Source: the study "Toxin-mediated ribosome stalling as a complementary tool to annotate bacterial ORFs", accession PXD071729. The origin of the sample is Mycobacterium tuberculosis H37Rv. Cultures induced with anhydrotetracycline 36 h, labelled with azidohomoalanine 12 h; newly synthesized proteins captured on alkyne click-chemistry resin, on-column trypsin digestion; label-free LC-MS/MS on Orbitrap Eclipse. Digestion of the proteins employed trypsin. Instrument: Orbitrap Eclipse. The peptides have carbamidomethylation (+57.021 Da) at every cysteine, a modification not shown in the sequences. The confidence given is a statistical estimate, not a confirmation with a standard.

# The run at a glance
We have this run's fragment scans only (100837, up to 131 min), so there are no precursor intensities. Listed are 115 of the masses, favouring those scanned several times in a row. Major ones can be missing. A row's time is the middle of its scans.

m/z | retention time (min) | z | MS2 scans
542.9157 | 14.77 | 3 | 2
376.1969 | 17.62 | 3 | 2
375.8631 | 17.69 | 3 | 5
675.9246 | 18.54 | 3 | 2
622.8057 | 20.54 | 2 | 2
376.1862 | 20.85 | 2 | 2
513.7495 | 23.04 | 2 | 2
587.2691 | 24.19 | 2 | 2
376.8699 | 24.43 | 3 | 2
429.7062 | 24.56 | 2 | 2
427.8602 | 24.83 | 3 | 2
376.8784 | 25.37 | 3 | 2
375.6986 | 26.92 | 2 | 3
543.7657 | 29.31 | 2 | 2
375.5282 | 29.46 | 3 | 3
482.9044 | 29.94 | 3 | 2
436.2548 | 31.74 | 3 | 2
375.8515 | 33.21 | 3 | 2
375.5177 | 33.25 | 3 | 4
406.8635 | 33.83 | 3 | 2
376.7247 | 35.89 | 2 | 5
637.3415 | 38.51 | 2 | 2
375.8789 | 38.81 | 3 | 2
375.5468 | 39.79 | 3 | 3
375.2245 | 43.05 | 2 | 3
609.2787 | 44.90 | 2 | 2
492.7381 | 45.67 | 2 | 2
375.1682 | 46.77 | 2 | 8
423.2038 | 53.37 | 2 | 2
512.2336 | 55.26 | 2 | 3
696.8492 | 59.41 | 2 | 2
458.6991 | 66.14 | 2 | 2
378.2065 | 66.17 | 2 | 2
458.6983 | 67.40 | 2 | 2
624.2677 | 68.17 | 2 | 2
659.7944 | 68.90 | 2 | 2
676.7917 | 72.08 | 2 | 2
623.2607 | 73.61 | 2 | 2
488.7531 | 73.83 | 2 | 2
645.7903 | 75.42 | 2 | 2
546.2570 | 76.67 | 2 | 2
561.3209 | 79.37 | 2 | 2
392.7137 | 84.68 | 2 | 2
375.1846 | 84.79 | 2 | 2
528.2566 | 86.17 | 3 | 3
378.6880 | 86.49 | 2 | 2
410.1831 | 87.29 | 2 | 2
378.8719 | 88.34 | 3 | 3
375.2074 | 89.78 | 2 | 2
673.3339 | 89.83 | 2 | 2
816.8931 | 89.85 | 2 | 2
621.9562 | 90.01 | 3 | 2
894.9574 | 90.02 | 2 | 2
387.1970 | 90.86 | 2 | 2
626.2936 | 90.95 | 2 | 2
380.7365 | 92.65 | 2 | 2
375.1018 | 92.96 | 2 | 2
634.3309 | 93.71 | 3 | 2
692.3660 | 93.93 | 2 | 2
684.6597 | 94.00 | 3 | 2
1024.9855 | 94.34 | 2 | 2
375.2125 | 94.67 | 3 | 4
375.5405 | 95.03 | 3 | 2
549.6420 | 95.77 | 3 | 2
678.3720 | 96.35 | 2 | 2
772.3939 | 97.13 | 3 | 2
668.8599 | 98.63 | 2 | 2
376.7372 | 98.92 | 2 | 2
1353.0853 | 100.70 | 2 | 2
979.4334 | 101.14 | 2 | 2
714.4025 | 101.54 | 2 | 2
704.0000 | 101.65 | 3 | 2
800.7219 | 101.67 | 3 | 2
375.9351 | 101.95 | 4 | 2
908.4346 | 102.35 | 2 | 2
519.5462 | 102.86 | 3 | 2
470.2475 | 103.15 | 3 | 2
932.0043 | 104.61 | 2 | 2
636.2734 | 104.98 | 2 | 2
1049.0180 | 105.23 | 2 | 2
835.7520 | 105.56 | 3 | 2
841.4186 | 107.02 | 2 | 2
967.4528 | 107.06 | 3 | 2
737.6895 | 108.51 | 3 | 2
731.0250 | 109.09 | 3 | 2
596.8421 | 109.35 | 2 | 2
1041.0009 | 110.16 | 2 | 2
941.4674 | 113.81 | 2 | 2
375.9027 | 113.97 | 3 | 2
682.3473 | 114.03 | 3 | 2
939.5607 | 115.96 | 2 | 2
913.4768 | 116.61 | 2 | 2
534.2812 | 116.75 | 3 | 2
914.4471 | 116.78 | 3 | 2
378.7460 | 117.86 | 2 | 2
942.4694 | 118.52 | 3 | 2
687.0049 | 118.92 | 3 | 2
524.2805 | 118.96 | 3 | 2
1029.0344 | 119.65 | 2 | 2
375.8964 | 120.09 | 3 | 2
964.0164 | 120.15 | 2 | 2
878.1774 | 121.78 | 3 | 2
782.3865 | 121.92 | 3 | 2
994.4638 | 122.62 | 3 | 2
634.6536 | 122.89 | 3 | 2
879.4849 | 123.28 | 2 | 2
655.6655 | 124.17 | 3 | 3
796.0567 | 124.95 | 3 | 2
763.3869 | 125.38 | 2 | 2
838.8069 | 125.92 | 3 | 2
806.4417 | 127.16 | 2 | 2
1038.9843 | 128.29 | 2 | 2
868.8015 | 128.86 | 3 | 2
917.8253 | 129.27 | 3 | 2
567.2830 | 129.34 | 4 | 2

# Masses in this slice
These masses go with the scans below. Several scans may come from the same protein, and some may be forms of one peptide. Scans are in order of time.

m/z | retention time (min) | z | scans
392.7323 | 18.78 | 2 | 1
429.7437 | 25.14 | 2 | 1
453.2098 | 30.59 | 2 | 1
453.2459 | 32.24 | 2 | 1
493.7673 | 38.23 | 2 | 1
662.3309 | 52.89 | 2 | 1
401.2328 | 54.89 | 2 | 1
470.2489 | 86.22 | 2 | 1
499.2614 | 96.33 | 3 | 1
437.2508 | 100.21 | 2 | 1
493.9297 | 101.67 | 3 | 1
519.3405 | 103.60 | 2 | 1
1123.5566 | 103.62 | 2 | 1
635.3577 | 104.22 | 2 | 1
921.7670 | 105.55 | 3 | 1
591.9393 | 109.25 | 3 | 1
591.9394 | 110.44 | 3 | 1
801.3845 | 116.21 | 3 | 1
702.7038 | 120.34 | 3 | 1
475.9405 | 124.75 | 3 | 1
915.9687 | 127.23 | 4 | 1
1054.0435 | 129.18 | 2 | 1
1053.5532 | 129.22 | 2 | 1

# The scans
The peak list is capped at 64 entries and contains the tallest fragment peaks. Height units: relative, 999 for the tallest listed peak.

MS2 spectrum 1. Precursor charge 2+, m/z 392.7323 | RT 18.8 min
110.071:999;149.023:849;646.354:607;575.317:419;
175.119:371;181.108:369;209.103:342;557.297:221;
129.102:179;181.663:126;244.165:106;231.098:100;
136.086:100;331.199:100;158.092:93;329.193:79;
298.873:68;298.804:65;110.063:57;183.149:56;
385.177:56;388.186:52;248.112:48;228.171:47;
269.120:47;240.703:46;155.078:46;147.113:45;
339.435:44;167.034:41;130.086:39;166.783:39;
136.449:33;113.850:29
Ranking:
- KVPESPK, probability 0.90
From: Probable PhiRv1 phage protein (Rv1578c, O06612)
Labelled peaks: 557.297 = y_5 | 129.102 = y_1-H2O | 244.165 = y_2 | 331.199 = y_3 | 228.171 = b_2 | 147.113 = y_1 | 130.086 = y_1-NH3

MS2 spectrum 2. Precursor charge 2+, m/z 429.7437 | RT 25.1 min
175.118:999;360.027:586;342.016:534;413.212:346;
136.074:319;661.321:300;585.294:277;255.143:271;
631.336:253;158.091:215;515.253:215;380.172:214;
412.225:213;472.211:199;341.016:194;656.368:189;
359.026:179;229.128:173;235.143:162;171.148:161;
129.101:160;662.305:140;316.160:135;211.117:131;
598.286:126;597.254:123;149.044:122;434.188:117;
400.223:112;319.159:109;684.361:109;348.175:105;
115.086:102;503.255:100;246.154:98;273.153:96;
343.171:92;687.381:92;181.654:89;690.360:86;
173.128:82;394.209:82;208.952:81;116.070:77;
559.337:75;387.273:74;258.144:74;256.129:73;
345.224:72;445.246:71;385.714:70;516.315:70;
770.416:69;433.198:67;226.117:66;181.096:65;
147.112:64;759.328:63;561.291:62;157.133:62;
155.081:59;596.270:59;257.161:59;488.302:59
Ranking:
- ARDELVR, probability 0.99
From: Phosphatase Rv3376 (Rv3376, P9WMS5)
Labelled peaks: 175.118 = y_1 | 585.294 = b_5 | 631.336 = y_5 | 158.091 = y_1-NH3 | 472.211 = b_4 | 656.368 = a_6 | 211.117 = b_2-NH3 | 684.361 = b_6 | 343.171 = b_3 | 387.273 = y_3 | 516.315 = y_4 | 770.416 = y_6-NH3 | 257.161 = y_2-NH3

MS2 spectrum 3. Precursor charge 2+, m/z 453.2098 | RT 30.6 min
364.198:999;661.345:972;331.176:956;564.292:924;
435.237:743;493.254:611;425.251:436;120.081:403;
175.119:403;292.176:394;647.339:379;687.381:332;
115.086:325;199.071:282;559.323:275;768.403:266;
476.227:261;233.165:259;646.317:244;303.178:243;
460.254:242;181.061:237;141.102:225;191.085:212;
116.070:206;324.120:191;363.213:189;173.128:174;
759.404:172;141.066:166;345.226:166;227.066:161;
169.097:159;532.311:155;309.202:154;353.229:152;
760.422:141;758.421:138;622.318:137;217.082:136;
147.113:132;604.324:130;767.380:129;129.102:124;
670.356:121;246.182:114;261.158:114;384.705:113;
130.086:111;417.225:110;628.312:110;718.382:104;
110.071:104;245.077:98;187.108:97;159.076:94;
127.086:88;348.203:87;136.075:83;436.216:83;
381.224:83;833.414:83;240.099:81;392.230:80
Ranking:
- EDPAW(+3.99)QR, probability 0.90
From: Diacylglycerol acyltransferase/mycolyltransferase Ag85A (fbpA, P9WQP3)
Labelled peaks: 661.345 = y_5 | 331.176 = y_5 2+ | 564.292 = y_4 | 493.254 = y_3 | 175.119 = y_1 | 476.227 = y_3-NH3 | 303.178 = y_2 | 324.120 = b_3-H2O | 227.066 = b_2-H2O | 217.082 = a_2 | 245.077 = b_2

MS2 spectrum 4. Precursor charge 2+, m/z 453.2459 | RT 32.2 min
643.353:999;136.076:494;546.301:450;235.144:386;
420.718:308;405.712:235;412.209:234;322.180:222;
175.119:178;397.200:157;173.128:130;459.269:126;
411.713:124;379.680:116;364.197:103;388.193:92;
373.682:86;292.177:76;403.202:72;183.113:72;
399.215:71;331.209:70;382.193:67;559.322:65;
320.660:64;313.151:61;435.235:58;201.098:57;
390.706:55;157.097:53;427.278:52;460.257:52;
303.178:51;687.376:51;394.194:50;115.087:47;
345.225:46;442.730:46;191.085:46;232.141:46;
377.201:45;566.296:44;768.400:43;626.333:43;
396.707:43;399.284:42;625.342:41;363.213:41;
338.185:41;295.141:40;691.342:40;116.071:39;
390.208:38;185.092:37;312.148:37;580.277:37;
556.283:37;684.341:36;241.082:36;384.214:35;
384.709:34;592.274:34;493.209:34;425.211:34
Ranking:
- VYPSQVGR, probability 0.99
From: Uncharacterized protein Rv0477 (Rv0477, P9WKV9)
Labelled peaks: 643.353 = y_6 | 136.076 = imm(Y) | 546.301 = y_5 | 235.144 = a_2 | 322.180 = y_6 2+ | 175.119 = y_1 | 459.269 = y_4 | 331.209 = y_3 | 313.151 = int PSQ | 157.097 = int VG | 232.141 = y_2 | 625.342 = y_6-H2O | 295.141 = int PSQ-H2O | 185.092 = int PS

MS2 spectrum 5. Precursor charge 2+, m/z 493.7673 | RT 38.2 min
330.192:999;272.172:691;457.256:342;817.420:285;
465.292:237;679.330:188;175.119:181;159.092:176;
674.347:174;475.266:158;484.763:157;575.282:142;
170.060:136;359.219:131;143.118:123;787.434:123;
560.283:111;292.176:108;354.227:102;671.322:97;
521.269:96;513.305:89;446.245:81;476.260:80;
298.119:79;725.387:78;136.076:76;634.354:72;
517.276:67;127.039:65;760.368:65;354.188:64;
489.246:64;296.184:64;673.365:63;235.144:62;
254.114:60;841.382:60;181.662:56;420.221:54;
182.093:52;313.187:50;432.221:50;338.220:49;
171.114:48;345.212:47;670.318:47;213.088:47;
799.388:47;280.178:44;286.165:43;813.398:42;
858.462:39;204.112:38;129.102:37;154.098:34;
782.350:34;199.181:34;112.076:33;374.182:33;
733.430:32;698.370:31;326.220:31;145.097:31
Ranking:
- QAIVEAAER, probability 0.90
From: Probable transcriptional regulatory protein (Probably DeoR-family) (Rv3066, I6X658)
Labelled peaks: 175.119 = y_1 | 674.347 = y_6 | 484.763 = p-H2O 2+ | 575.282 = y_5 | 787.434 = y_7 | 182.093 = b_2-H2O | 313.187 = b_3 | 858.462 = y_8
Probable second peptide in the scan: AVGSLAAAGDR, 2+, precursor 494.26. Ions: 171.114 = b_2 | 489.246 = y_5 | 560.283 = y_6 | 673.365 = y_7 | 817.420 = y_9

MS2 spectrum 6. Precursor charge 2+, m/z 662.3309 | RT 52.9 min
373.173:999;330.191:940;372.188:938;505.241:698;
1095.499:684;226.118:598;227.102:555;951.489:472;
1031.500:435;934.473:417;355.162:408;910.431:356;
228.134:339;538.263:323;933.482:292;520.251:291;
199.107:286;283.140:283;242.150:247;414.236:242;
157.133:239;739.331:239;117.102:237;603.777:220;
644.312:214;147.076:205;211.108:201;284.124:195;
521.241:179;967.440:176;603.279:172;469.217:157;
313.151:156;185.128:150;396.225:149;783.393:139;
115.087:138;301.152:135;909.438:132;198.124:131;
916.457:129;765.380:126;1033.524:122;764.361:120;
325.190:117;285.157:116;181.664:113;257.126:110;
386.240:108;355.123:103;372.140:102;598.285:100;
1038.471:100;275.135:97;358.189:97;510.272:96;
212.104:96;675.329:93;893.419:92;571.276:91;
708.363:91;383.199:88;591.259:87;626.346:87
Ranking:
- ALGATPNTGPAPQ(+0.98)GA, probability 0.50
From: Diacylglycerol acyltransferase/mycolyltransferase Ag85A (fbpA, P9WQP3), if the peptide is right
Labelled peaks: 373.173 = y_4 | 226.118 = int GPA | 951.489 = b_11 | 1031.500 = b_12-NH3 | 934.473 = b_11-NH3 | 355.162 = y_4-H2O | 910.431 = y_10 | 538.263 = int PNTGPA | 933.482 = b_11-H2O | 242.150 = b_3 | 414.236 = b_5 | 157.133 = a_2 | 147.076 = y_2 | 284.124 = int PQ(+0.98)G | 313.151 = int TPN | 185.128 = b_2 | 396.225 = b_5-H2O | 783.393 = b_9 | 765.380 = b_9-H2O | 386.240 = a_5 | 598.285 = y_7 | 708.363 = b_8-H2O

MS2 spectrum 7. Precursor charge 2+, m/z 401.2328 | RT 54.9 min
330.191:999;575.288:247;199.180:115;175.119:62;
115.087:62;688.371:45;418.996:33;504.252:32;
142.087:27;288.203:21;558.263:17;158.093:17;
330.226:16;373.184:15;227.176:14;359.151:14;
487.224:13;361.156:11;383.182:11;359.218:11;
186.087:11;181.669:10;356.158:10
Ranking:
- LIANNTR, probability 0.99
From: Diacylglycerol acyltransferase/mycolyltransferase Ag85A (fbpA, P9WQP3)
Labelled peaks: 575.288 = y_5 | 199.180 = a_2 | 175.119 = y_1 | 688.371 = y_6 | 504.252 = y_4 | 558.263 = y_5-NH3 | 158.093 = y_1-NH3 | 373.184 = y_3-NH3 | 227.176 = b_2 | 487.224 = y_4-NH3

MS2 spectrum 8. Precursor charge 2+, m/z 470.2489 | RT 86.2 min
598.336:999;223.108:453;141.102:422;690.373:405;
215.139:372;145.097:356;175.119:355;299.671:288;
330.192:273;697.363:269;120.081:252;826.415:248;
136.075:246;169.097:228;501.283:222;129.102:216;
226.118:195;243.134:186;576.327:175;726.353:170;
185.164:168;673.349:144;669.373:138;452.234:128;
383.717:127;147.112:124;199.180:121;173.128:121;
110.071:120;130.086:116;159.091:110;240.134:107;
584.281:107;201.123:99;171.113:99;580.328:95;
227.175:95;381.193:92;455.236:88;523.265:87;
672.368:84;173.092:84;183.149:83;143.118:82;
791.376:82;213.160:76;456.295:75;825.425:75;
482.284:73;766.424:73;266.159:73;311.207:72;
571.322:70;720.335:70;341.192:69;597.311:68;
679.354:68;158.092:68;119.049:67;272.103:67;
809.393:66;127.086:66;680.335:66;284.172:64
Ranking:
- IELENGHK, probability 0.99
From: Translation initiation factor IF-1 (infA, P9WKK3)
Labelled peaks: 215.139 = a_2 | 697.363 = y_6 | 129.102 = y_1-H2O | 243.134 = b_2 | 147.112 = y_1 | 110.071 = imm(H) | 130.086 = y_1-NH3 | 584.281 = y_5 | 455.236 = y_4 | 266.159 = y_2-H2O | 341.192 = y_3 | 679.354 = y_6-H2O | 680.335 = y_6-NH3 | 284.172 = y_2

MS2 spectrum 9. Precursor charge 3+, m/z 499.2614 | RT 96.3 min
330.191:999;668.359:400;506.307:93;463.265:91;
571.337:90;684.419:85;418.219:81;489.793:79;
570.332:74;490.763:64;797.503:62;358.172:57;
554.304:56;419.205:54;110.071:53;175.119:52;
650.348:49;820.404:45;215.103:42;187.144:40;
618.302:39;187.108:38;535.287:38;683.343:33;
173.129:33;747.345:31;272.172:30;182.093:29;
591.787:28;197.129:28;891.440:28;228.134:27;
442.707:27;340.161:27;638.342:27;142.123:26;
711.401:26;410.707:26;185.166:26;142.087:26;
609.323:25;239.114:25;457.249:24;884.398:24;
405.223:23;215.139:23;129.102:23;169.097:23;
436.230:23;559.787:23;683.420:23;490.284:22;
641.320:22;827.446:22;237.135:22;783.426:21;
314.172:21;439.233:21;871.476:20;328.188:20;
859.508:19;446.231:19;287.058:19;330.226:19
Ranking:
- LTVGAVAHEGPM(+15.99)AAR, probability 0.90
From: Dihydroorotase (pyrC, P9WHL3)
Labelled peaks: 554.304 = y_6-CH4SO | 110.071 = imm(H) | 175.119 = y_1 | 820.404 = y_8-CH4SO | 187.144 = a_2 | 618.302 = y_6 | 683.343 = y_7-CH4SO | 747.345 = y_7 | 591.787 = y_12 2+ | 197.129 = b_2-H2O | 891.440 = y_9-CH4SO | 442.707 = y_8 2+ | 410.707 = y_8-CH4SO 2+ | 609.323 = y_13-CH4SO 2+ | 884.398 = y_8 | 215.139 = b_2 | 559.787 = y_12-CH4SO 2+ | 641.320 = y_13 2+

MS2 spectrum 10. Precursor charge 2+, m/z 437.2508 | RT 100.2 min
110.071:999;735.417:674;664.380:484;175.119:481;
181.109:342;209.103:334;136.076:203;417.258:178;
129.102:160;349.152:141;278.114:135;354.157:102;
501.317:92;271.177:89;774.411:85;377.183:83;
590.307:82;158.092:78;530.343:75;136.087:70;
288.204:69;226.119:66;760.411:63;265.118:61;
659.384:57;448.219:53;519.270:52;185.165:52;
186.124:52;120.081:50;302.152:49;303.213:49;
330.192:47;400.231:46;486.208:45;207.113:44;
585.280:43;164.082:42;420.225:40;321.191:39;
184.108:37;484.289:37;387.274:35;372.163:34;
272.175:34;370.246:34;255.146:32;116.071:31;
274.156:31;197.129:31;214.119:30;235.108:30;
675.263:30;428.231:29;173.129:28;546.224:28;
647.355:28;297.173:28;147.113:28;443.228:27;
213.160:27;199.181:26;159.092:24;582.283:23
Ranking:
- LGLAGW(+3.99)PR, probability 0.40
From: Dihydroorotase (pyrC, P9WHL3), if the peptide is right
Labelled peaks: 175.119 = y_1 | 590.307 = y_5 | 158.092 = y_1-NH3 | 760.411 = y_7 | 519.270 = y_4 | 272.175 = y_2 | 255.146 = y_2-NH3 | 159.092 = imm(W)

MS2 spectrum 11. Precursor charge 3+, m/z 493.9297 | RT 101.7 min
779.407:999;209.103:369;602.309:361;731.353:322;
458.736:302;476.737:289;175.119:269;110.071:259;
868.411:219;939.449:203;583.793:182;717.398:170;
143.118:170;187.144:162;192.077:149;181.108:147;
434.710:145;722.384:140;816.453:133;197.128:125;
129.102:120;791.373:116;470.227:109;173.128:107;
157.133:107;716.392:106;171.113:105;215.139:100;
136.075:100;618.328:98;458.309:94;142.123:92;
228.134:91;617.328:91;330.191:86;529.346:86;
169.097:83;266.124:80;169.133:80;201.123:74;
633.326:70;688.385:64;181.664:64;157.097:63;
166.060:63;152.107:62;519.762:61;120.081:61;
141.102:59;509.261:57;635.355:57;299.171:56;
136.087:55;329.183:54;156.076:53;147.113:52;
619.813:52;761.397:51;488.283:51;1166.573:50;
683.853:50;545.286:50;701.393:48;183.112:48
Against scan 9, this peptide measures about 16.00 Da lighter. The peaks in common include that scan's b_2 and y_1. Shifted by that mass, divided by the ion's charge: that scan's y_6 to 602.309, y_7 to 731.353, y_8 to 868.411, y_8 2+ to 434.710, y_12 2+ to 583.793.
Ranking:
- LTVGAVAHEGPMAAR, probability 0.99
From: Dihydroorotase (pyrC, P9WHL3)
Labelled peaks: 602.309 = y_6 | 731.353 = y_7 | 175.119 = y_1 | 110.071 = imm(H) | 868.411 = y_8 | 939.449 = y_9 | 583.793 = y_12 2+ | 187.144 = a_2 | 434.710 = y_8 2+ | 197.128 = b_2-H2O | 470.227 = y_9 2+ | 215.139 = b_2 | 228.134 = int VGA | 633.326 = y_13 2+ | 519.762 = y_10 2+ | 299.171 = int GAVA | 329.183 = int TVGA | 1166.573 = y_12 | 683.853 = y_14 2+ | 545.286 = y_5
Probable second peptide in the scan: AHGSALFER, 2+, precursor 494.26. Ions: 209.103 = b_2 | 266.124 = b_3 | 635.355 = y_5 | 722.384 = y_6 | 779.407 = y_7

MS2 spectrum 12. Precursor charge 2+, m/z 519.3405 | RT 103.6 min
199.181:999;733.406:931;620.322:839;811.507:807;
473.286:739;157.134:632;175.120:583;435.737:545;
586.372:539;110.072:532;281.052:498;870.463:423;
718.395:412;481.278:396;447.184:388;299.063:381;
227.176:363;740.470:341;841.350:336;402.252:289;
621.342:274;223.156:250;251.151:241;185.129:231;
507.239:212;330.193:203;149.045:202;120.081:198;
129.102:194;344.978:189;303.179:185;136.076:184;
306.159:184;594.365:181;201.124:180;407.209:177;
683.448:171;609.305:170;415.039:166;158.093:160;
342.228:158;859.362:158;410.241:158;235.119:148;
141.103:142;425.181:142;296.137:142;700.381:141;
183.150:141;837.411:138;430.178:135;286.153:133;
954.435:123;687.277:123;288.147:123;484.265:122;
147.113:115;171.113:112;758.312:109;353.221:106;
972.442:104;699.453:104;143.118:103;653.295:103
Ranking:
- LLAGPALAIAK, probability 0.90
From: Probable enoyl-CoA hydratase EchA10 (Enoyl hydrase) (Unsaturated acyl-CoA hydratase) (Crotonase) (echA10, O06542)
Labelled peaks: 199.181 = a_2 | 811.507 = y_9 | 227.176 = b_2 | 740.470 = y_8 | 129.102 = y_1-H2O | 201.124 = y_2-NH3 | 683.448 = y_7 | 342.228 = y_7 2+ | 147.113 = y_1
Probable second peptide in the scan: YHEQEATIIAVAGR, 3+, precursor 519.94. Ions: 175.120 = y_1 | 303.179 = y_3 | 473.286 = y_5 | 586.372 = y_6 | 687.277 = b_5 | 699.453 = y_7 | 758.312 = b_6 | 859.362 = b_7 | 972.442 = b_8

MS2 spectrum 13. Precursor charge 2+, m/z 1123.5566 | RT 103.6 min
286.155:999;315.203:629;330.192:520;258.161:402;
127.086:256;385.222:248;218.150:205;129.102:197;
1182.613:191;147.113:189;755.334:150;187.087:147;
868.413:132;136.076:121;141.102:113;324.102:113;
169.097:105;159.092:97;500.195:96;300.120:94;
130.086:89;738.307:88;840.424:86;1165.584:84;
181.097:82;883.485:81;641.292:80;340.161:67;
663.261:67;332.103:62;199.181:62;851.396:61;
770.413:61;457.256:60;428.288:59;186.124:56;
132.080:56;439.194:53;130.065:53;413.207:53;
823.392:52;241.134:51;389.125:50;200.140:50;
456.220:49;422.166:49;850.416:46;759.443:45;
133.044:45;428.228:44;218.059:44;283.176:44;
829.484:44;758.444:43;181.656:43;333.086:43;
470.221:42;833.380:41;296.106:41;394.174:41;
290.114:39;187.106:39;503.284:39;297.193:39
Ranking:
- VWVYCGNGKPSDLGGNNLPAK, probability 0.90
From: Diacylglycerol acyltransferase/mycolyltransferase Ag85A (fbpA, P9WQP3)
Labelled peaks: 286.155 = b_2 | 315.203 = y_3 | 258.161 = a_2 | 385.222 = b_3 | 218.150 = y_2 | 129.102 = y_1-H2O | 1182.613 = y_12 | 147.113 = y_1 | 136.076 = imm(Y) | 141.102 = int PA-CO | 324.102 = int YC | 169.097 = int PA | 159.092 = imm(W) | 300.120 = int PSD | 130.086 = y_1-NH3 | 1165.584 = y_12-NH3 | 332.103 = int CGN | 770.413 = y_8 | 428.288 = y_4 | 186.124 = int GK | 389.125 = int CGNG | 200.140 = y_2-H2O | 133.044 = imm(C(cam)) | 218.059 = int CG | 283.176 = int GKP | 296.106 = int YC-CO | 297.193 = y_3-H2O

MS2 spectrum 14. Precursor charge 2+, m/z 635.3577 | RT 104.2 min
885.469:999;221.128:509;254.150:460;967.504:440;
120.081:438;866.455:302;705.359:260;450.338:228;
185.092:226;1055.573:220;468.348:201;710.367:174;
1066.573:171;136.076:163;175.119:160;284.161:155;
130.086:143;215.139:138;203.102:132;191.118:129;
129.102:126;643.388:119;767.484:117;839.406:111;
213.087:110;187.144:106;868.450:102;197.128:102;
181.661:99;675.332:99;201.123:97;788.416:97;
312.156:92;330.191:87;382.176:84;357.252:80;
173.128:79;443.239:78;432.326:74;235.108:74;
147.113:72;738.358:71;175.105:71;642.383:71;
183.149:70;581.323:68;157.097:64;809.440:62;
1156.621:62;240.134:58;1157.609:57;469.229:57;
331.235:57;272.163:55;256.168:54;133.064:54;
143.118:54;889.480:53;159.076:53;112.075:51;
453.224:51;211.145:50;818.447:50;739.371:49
Ranking:
- ITGLPLEEIER, probability 0.99
From: Phosphatase Rv3376 (Rv3376, P9WMS5)
Labelled peaks: 885.469 = y_7 | 254.150 = b_3-H2O | 1055.573 = y_9 | 175.119 = y_1 | 215.139 = b_2 | 187.144 = a_2 | 868.450 = y_7-NH3 | 197.128 = b_2-H2O | 675.332 = y_5 | 788.416 = y_6 | 443.239 = y_7 2+ | 1156.621 = y_10 | 469.229 = int PLEE | 272.163 = b_3
Probable second peptide in the scan: AFYALPAENFK, 2+, precursor 635.83. Ions: 147.113 = y_1 | 382.176 = b_3 | 705.359 = y_6 | 818.447 = y_7 | 889.480 = y_8

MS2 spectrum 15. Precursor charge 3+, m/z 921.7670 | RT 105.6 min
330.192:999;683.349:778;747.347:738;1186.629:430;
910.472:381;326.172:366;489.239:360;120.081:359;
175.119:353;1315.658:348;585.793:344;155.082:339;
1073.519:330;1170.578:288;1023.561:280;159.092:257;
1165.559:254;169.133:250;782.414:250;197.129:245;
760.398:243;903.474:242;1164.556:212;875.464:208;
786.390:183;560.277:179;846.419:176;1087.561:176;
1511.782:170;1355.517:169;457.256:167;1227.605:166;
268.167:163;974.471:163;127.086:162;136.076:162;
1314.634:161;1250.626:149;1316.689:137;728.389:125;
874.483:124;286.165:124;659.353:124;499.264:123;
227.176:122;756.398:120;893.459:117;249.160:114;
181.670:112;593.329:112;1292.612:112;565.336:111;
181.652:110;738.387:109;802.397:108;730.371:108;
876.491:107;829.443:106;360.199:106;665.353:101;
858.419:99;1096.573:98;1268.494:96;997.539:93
Ranking:
- GFSSGGAISVDDVWASGPPTDTVAEANR, probability 0.90
From: Probable enoyl-CoA hydratase EchA10 (Enoyl hydrase) (Unsaturated acyl-CoA hydratase) (Crotonase) (echA10, O06542)
Labelled peaks: 489.239 = y_4 | 120.081 = imm(F) | 175.119 = y_1 | 585.793 = y_11 2+ | 1073.519 = y_10 | 1170.578 = y_11 | 159.092 = imm(W) | 760.398 = y_7 | 1164.556 = y_23 2+ | 786.390 = y_15 2+ | 560.277 = y_5 | 1227.605 = y_12 | 1314.634 = y_13 | 659.353 = y_6 | 360.199 = y_3

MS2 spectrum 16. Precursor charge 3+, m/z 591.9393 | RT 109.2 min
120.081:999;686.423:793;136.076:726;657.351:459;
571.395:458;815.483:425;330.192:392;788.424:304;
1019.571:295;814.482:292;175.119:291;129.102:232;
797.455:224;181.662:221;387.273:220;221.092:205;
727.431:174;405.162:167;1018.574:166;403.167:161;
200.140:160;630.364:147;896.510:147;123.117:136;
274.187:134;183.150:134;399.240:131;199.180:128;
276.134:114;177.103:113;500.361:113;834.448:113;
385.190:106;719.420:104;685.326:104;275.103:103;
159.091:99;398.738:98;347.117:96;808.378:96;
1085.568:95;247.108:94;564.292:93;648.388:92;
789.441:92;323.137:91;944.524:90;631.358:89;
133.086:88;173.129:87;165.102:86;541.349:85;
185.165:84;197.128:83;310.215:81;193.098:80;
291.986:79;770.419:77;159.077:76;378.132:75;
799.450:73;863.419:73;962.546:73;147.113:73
Ranking:
- ASDMWGPKEDPAWQR, probability 0.90
From: Diacylglycerol acyltransferase/mycolyltransferase Ag85A (fbpA, P9WQP3)
Labelled peaks: 657.351 = y_5 | 175.119 = y_1 | 685.326 = y_11 2+ | 159.091 = imm(W) | 808.378 = y_13 2+ | 159.077 = b_2

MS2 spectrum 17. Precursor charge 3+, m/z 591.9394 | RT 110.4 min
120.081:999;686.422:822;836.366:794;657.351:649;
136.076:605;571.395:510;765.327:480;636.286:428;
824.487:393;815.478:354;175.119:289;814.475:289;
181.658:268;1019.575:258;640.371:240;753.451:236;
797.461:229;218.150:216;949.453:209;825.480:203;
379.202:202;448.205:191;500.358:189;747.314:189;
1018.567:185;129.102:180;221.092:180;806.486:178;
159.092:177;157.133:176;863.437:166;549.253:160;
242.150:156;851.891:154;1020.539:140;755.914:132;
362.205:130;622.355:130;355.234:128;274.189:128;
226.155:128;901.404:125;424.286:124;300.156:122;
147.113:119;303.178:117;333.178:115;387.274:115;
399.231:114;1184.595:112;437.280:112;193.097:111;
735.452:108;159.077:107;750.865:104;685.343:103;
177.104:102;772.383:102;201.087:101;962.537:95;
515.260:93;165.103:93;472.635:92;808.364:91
Same precursor as scan 16. The peaks in common include scan 16's b_2, y_1, y_5 and y_13 2+.
Ranking:
- ASDMWGPKEDPAWQR, probability 0.90
From: Diacylglycerol acyltransferase/mycolyltransferase Ag85A (fbpA, P9WQP3)
Labelled peaks: 657.351 = y_5 | 175.119 = y_1 | 159.092 = imm(W) | 851.891 = y_14 2+ | 901.404 = y_7 | 303.178 = y_2 | 159.077 = b_2 | 750.865 = y_12 2+ | 685.343 = y_11 2+ | 772.383 = y_6 | 515.260 = y_8 2+ | 808.364 = y_13 2+

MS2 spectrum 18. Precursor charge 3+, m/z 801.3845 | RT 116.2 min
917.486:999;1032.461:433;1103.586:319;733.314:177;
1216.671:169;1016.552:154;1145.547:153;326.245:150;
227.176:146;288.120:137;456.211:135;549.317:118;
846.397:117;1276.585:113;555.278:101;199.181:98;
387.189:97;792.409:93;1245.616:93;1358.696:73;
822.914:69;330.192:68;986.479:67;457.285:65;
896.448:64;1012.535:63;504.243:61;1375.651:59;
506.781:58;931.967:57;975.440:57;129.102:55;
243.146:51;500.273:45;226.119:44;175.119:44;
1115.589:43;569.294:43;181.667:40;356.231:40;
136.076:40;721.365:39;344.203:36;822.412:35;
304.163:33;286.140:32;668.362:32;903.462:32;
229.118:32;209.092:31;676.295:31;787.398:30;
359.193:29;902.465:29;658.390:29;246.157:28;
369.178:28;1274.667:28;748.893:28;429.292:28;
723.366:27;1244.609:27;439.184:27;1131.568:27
Ranking:
- LDYM(+15.99)AFAQGYPDARPALEEAR at M+2, probability 0.75
From: Phosphatase Rv3376 (Rv3376, P9WMS5), if the peptide is right
Labelled peaks: 822.914 = y_15 2+ isotope | 504.243 = y_4 | 506.781 = y_9 2+ | 175.119 = y_1 | 136.076 = imm(Y) | 822.412 = y_15 2+ | 229.118 = b_2 | 246.157 = y_2

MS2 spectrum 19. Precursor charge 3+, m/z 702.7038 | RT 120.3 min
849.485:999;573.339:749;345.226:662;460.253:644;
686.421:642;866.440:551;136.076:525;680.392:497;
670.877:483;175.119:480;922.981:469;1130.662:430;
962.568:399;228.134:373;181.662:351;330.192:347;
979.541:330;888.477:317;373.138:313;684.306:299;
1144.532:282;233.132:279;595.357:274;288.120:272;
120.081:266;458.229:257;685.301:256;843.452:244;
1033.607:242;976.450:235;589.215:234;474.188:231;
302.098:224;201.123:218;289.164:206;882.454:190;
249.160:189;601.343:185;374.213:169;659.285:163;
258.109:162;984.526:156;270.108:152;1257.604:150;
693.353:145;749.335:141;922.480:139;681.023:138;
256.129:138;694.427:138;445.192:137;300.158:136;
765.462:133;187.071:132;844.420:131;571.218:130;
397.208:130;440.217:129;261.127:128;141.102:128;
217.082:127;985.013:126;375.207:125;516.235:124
Ranking:
- VQFQSGGANSPALYLLDGLR, probability 0.99
From: Diacylglycerol acyltransferase/mycolyltransferase Ag85A (fbpA, P9WQP3)
Labelled peaks: 849.485 = y_7 | 573.339 = y_5 | 345.226 = y_3 | 460.253 = y_4 | 686.421 = y_6 | 136.076 = imm(Y) | 175.119 = y_1 | 1130.662 = y_10 | 962.568 = y_8 | 228.134 = b_2 | 1144.532 = b_12 | 120.081 = imm(F) | 1033.607 = y_9 | 976.450 = b_10 | 256.129 = int SPA | 375.207 = b_3

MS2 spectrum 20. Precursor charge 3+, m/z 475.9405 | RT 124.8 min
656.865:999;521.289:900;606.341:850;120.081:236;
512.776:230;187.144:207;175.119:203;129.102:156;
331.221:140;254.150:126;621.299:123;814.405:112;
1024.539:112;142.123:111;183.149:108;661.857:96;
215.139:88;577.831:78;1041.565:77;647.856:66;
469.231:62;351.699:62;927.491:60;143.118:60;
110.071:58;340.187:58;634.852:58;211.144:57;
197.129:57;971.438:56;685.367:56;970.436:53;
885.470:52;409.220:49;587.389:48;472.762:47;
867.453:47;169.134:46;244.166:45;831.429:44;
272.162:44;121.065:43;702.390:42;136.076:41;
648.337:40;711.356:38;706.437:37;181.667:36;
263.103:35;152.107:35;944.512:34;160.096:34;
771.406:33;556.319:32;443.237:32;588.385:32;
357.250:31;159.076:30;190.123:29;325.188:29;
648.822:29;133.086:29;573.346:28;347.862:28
Against scan 14, this peptide measures about 156.10 Da heavier. Shared peaks include scan 14's b_2, b_3 and y_1. Shifted by that mass, divided by the ion's charge: scan 14's y_5 to 831.429 (y_6 here), y_6 to 944.512 (y_7 here), y_7 to 1041.565 (y_8 here), y_7 2+ to 521.289 (y_8 2+ here).
Ranking:
- ITGLPLEEIERR, probability 0.99
From: Phosphatase Rv3376 (Rv3376, P9WMS5)
Labelled peaks: 656.865 = y_11 2+ | 521.289 = y_8 2+ | 606.341 = y_10 2+ | 512.776 = y_8-NH3 2+ | 187.144 = a_2 | 175.119 = y_1 | 331.221 = y_2 | 254.150 = b_3-H2O | 814.405 = y_6-NH3 | 1024.539 = y_8-NH3 | 183.149 = int LP-CO | 215.139 = b_2 | 577.831 = y_9 2+ | 1041.565 = y_8 | 647.856 = y_11-H2O 2+ | 469.231 = int PLEE | 351.699 = y_5 2+ | 927.491 = y_7-NH3 | 340.187 = int PLE | 211.144 = int LP | 197.129 = b_2-H2O | 685.367 = y_5-NH3 | 472.762 = y_7 2+ | 244.166 = a_3 | 831.429 = y_6 | 272.162 = b_3 | 702.390 = y_5 | 711.356 = int PLEEIE | 944.512 = y_7 | 556.319 = y_4-NH3 | 443.237 = y_3-NH3 | 159.076 = int TG | 573.346 = y_4

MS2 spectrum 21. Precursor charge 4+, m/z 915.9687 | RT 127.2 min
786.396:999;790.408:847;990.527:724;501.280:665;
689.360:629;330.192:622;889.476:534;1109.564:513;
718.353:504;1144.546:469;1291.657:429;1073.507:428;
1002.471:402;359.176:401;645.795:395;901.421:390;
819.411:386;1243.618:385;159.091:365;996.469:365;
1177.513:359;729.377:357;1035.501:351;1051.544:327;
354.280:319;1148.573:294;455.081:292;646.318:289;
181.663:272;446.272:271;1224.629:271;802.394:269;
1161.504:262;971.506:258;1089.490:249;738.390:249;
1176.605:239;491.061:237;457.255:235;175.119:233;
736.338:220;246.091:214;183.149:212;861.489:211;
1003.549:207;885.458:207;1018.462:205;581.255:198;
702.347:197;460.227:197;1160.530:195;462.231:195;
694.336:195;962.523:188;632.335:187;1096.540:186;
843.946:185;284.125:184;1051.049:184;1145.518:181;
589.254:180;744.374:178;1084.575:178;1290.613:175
Ranking:
- LPDQGRPLEVGEPANLTVVDPDATWTVTGADLASR, probability 0.90
From: Dihydroorotase (pyrC, P9WHL3)
Labelled peaks: 790.408 = y_8 | 990.527 = y_10 | 689.360 = y_7 | 889.476 = y_9 | 1291.657 = b_12 | 159.091 = imm(W) | 1051.544 = b_20 2+ isotope | 1148.573 = b_22-NH3 2+ | 446.272 = y_4 | 1176.605 = y_11 | 175.119 = y_1 | 183.149 = a_2 | 885.458 = b_17-H2O 2+ | 632.335 = y_6 | 843.946 = b_16 2+ | 284.125 = int GEP | 1051.049 = b_20 2+
Probable second peptide in the scan: NMITGAAQM(+15.99)DGAILVVAATDGPMPQTR, 3+, precursor 915.79. Ions: 246.091 = b_2 | 359.176 = b_3 | 460.227 = b_4 | 501.280 = y_4 | 729.377 = y_6 | 786.396 = y_7 | 901.421 = y_8 | 1002.471 = y_9 | 1073.507 = y_10 | 1144.546 = y_11 | 1243.618 = y_12

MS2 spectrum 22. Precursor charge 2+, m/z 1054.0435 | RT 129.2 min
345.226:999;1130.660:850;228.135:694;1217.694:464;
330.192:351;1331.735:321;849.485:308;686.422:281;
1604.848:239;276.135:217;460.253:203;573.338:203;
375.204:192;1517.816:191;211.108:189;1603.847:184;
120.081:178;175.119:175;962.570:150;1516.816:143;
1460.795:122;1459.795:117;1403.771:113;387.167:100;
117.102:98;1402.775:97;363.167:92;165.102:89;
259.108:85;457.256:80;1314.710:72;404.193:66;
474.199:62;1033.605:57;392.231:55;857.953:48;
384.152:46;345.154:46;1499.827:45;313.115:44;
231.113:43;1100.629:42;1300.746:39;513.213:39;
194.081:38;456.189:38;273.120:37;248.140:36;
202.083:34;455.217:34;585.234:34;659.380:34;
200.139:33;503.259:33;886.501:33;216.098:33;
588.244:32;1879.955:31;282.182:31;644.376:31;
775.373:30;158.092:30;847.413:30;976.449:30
Ranking:
- VQFQSGGANSPALYLLDGLR at M+1, probability 0.70
- VQFQ(+0.98)SGGANSPALYLLDGLR, probability 0.15
From: Diacylglycerol acyltransferase/mycolyltransferase Ag85A (fbpA, P9WQP3)
Labelled peaks (best match): 345.226 = y_3 | 1130.660 = y_10 | 228.135 = b_2 | 1217.694 = y_11 | 1331.735 = y_12 | 849.485 = y_7 | 686.422 = y_6 | 1604.848 = y_16 isotope | 276.135 = int QF | 460.253 = y_4 | 573.338 = y_5 | 375.204 = b_3 | 1517.816 = y_15 isotope | 211.108 = b_2-NH3 | 1603.847 = y_16 | 120.081 = imm(F) | 175.119 = y_1 | 962.570 = y_8 | 1516.816 = y_15 | 1460.795 = y_14 isotope | 1459.795 = y_14 | 1403.771 = y_13 isotope | 1402.775 = y_13 | 363.167 = int FQS | 1314.710 = y_12-NH3 | 404.193 = int QFQ | 1033.605 = y_9 | 345.154 = int FQS-H2O | 273.120 = int QSG | 248.140 = int QF-CO | 202.083 = int NS | 200.139 = a_2 | 503.259 = b_4 | 216.098 = int QS | 282.182 = int PAL | 775.373 = b_8 | 158.092 = y_1-NH3 | 976.449 = b_10

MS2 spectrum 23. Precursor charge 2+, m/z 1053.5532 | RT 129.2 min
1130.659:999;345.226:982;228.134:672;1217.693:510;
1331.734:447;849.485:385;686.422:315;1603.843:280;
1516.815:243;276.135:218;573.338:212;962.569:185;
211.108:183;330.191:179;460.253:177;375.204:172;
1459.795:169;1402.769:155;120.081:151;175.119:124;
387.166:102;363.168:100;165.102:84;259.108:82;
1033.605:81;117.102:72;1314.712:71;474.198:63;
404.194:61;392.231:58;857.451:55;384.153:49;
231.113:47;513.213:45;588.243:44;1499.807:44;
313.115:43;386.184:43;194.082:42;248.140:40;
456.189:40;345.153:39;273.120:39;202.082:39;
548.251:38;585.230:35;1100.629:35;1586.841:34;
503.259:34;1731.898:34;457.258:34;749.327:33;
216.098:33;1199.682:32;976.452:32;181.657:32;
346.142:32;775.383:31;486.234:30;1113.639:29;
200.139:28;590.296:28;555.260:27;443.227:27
Same neutral mass as scan 19, at another charge, but 9 min later. The peaks in common include that scan's y_3, y_4, y_5, y_6, y_7, y_8, y_9 and y_10.
Ranking:
- VQFQSGGANSPALYLLDGLR, probability 0.99
From: Diacylglycerol acyltransferase/mycolyltransferase Ag85A (fbpA, P9WQP3)
Labelled peaks: 1130.659 = y_10 | 345.226 = y_3 | 228.134 = b_2 | 1217.693 = y_11 | 1331.734 = y_12 | 849.485 = y_7 | 686.422 = y_6 | 1603.843 = y_16 | 1516.815 = y_15 | 276.135 = int QF | 573.338 = y_5 | 962.569 = y_8 | 211.108 = b_2-NH3 | 460.253 = y_4 | 375.204 = b_3 | 1459.795 = y_14 | 1402.769 = y_13 | 120.081 = imm(F) | 175.119 = y_1 | 363.168 = int FQS | 1033.605 = y_9 | 1314.712 = y_12-NH3 | 404.194 = int QFQ | 857.451 = y_17-H2O 2+ | 248.140 = int QF-CO | 273.120 = int QSG | 202.082 = int NS | 503.259 = b_4 | 1731.898 = y_17 | 216.098 = int QS | 1199.682 = y_11-H2O | 976.452 = b_10 | 486.234 = b_4-NH3 | 1113.639 = y_10-NH3 | 200.139 = a_2 | 590.296 = b_5 | 443.227 = y_4-NH3

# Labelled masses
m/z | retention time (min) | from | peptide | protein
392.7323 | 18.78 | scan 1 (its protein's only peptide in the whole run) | KVPESPK | Probable PhiRv1 phage protein (O06612) (rests on one peptide)
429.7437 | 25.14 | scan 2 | ARDELVR | Rv3376
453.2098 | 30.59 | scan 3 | EDPAW(+3.99)QR | fbpA
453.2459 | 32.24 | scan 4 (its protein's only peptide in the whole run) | VYPSQVGR | Rv0477 (rests on one peptide)
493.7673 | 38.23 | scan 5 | QAIVEAAER | Probable transcriptional regulatory protein (Probably DeoR-family) (I6X658)
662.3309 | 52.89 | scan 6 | ALGATPNTGPAPQ(+0.98)GA (uncertain) | fbpA, if the peptide is right
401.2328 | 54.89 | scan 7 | LIANNTR | fbpA
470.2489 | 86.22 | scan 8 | IELENGHK | infA
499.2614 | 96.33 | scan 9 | LTVGAVAHEGPM(+15.99)AAR | pyrC
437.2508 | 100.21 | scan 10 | LGLAGW(+3.99)PR (only a guess) | pyrC, if the peptide is right
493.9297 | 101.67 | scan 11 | LTVGAVAHEGPMAAR | pyrC
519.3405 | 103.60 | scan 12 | LLAGPALAIAK | echA10
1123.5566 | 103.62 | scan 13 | VWVYCGNGKPSDLGGNNLPAK | fbpA
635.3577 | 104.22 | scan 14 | ITGLPLEEIER | Rv3376
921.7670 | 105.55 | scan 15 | GFSSGGAISVDDVWASGPPTDTVAEANR | echA10
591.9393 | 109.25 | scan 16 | ASDMWGPKEDPAWQR | fbpA
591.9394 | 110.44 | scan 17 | ASDMWGPKEDPAWQR | fbpA
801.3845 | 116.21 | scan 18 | LDYM(+15.99)AFAQGYPDARPALEEAR at M+2 (uncertain) | Rv3376, if the peptide is right
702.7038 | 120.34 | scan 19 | VQFQSGGANSPALYLLDGLR | fbpA
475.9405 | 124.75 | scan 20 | ITGLPLEEIERR | Rv3376
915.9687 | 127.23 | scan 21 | LPDQGRPLEVGEPANLTVVDPDATWTVTGADLASR | pyrC
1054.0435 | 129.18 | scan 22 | VQFQSGGANSPALYLLDGLR at M+1 (modification uncertain) | fbpA
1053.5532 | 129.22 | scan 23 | VQFQSGGANSPALYLLDGLR | fbpA

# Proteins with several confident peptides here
- Scans 2, 14 and 20: 3 peptides of Phosphatase Rv3376 (Rv3376, P9WMS5). These scans cover residues 29-40 and 77-83 of its 217 residues. Scan 18 may belong here too.
- Scans 3, 7, 13, 16, 17, 19, 22 and 23: 5 peptides of Diacylglycerol acyltransferase/mycolyltransferase Ag85A (fbpA, P9WQP3). These scans cover residues 67-86, 219-233 and 243-270 of its 338 residues. Scan 6 may belong here too.
- Scans 9, 11 and 21: 2 peptides of Dihydroorotase (pyrC, P9WHL3). These scans cover residues 184-198 and 363-397 of its 430 residues. Scan 10 may belong here too.
- Scans 12 and 15: 2 peptides of Probable enoyl-CoA hydratase EchA10 (Enoyl hydrase) (Unsaturated acyl-CoA hydratase) (Crotonase) (echA10, O06542). These scans cover residues 69-96 and 207-217 of its 268 residues.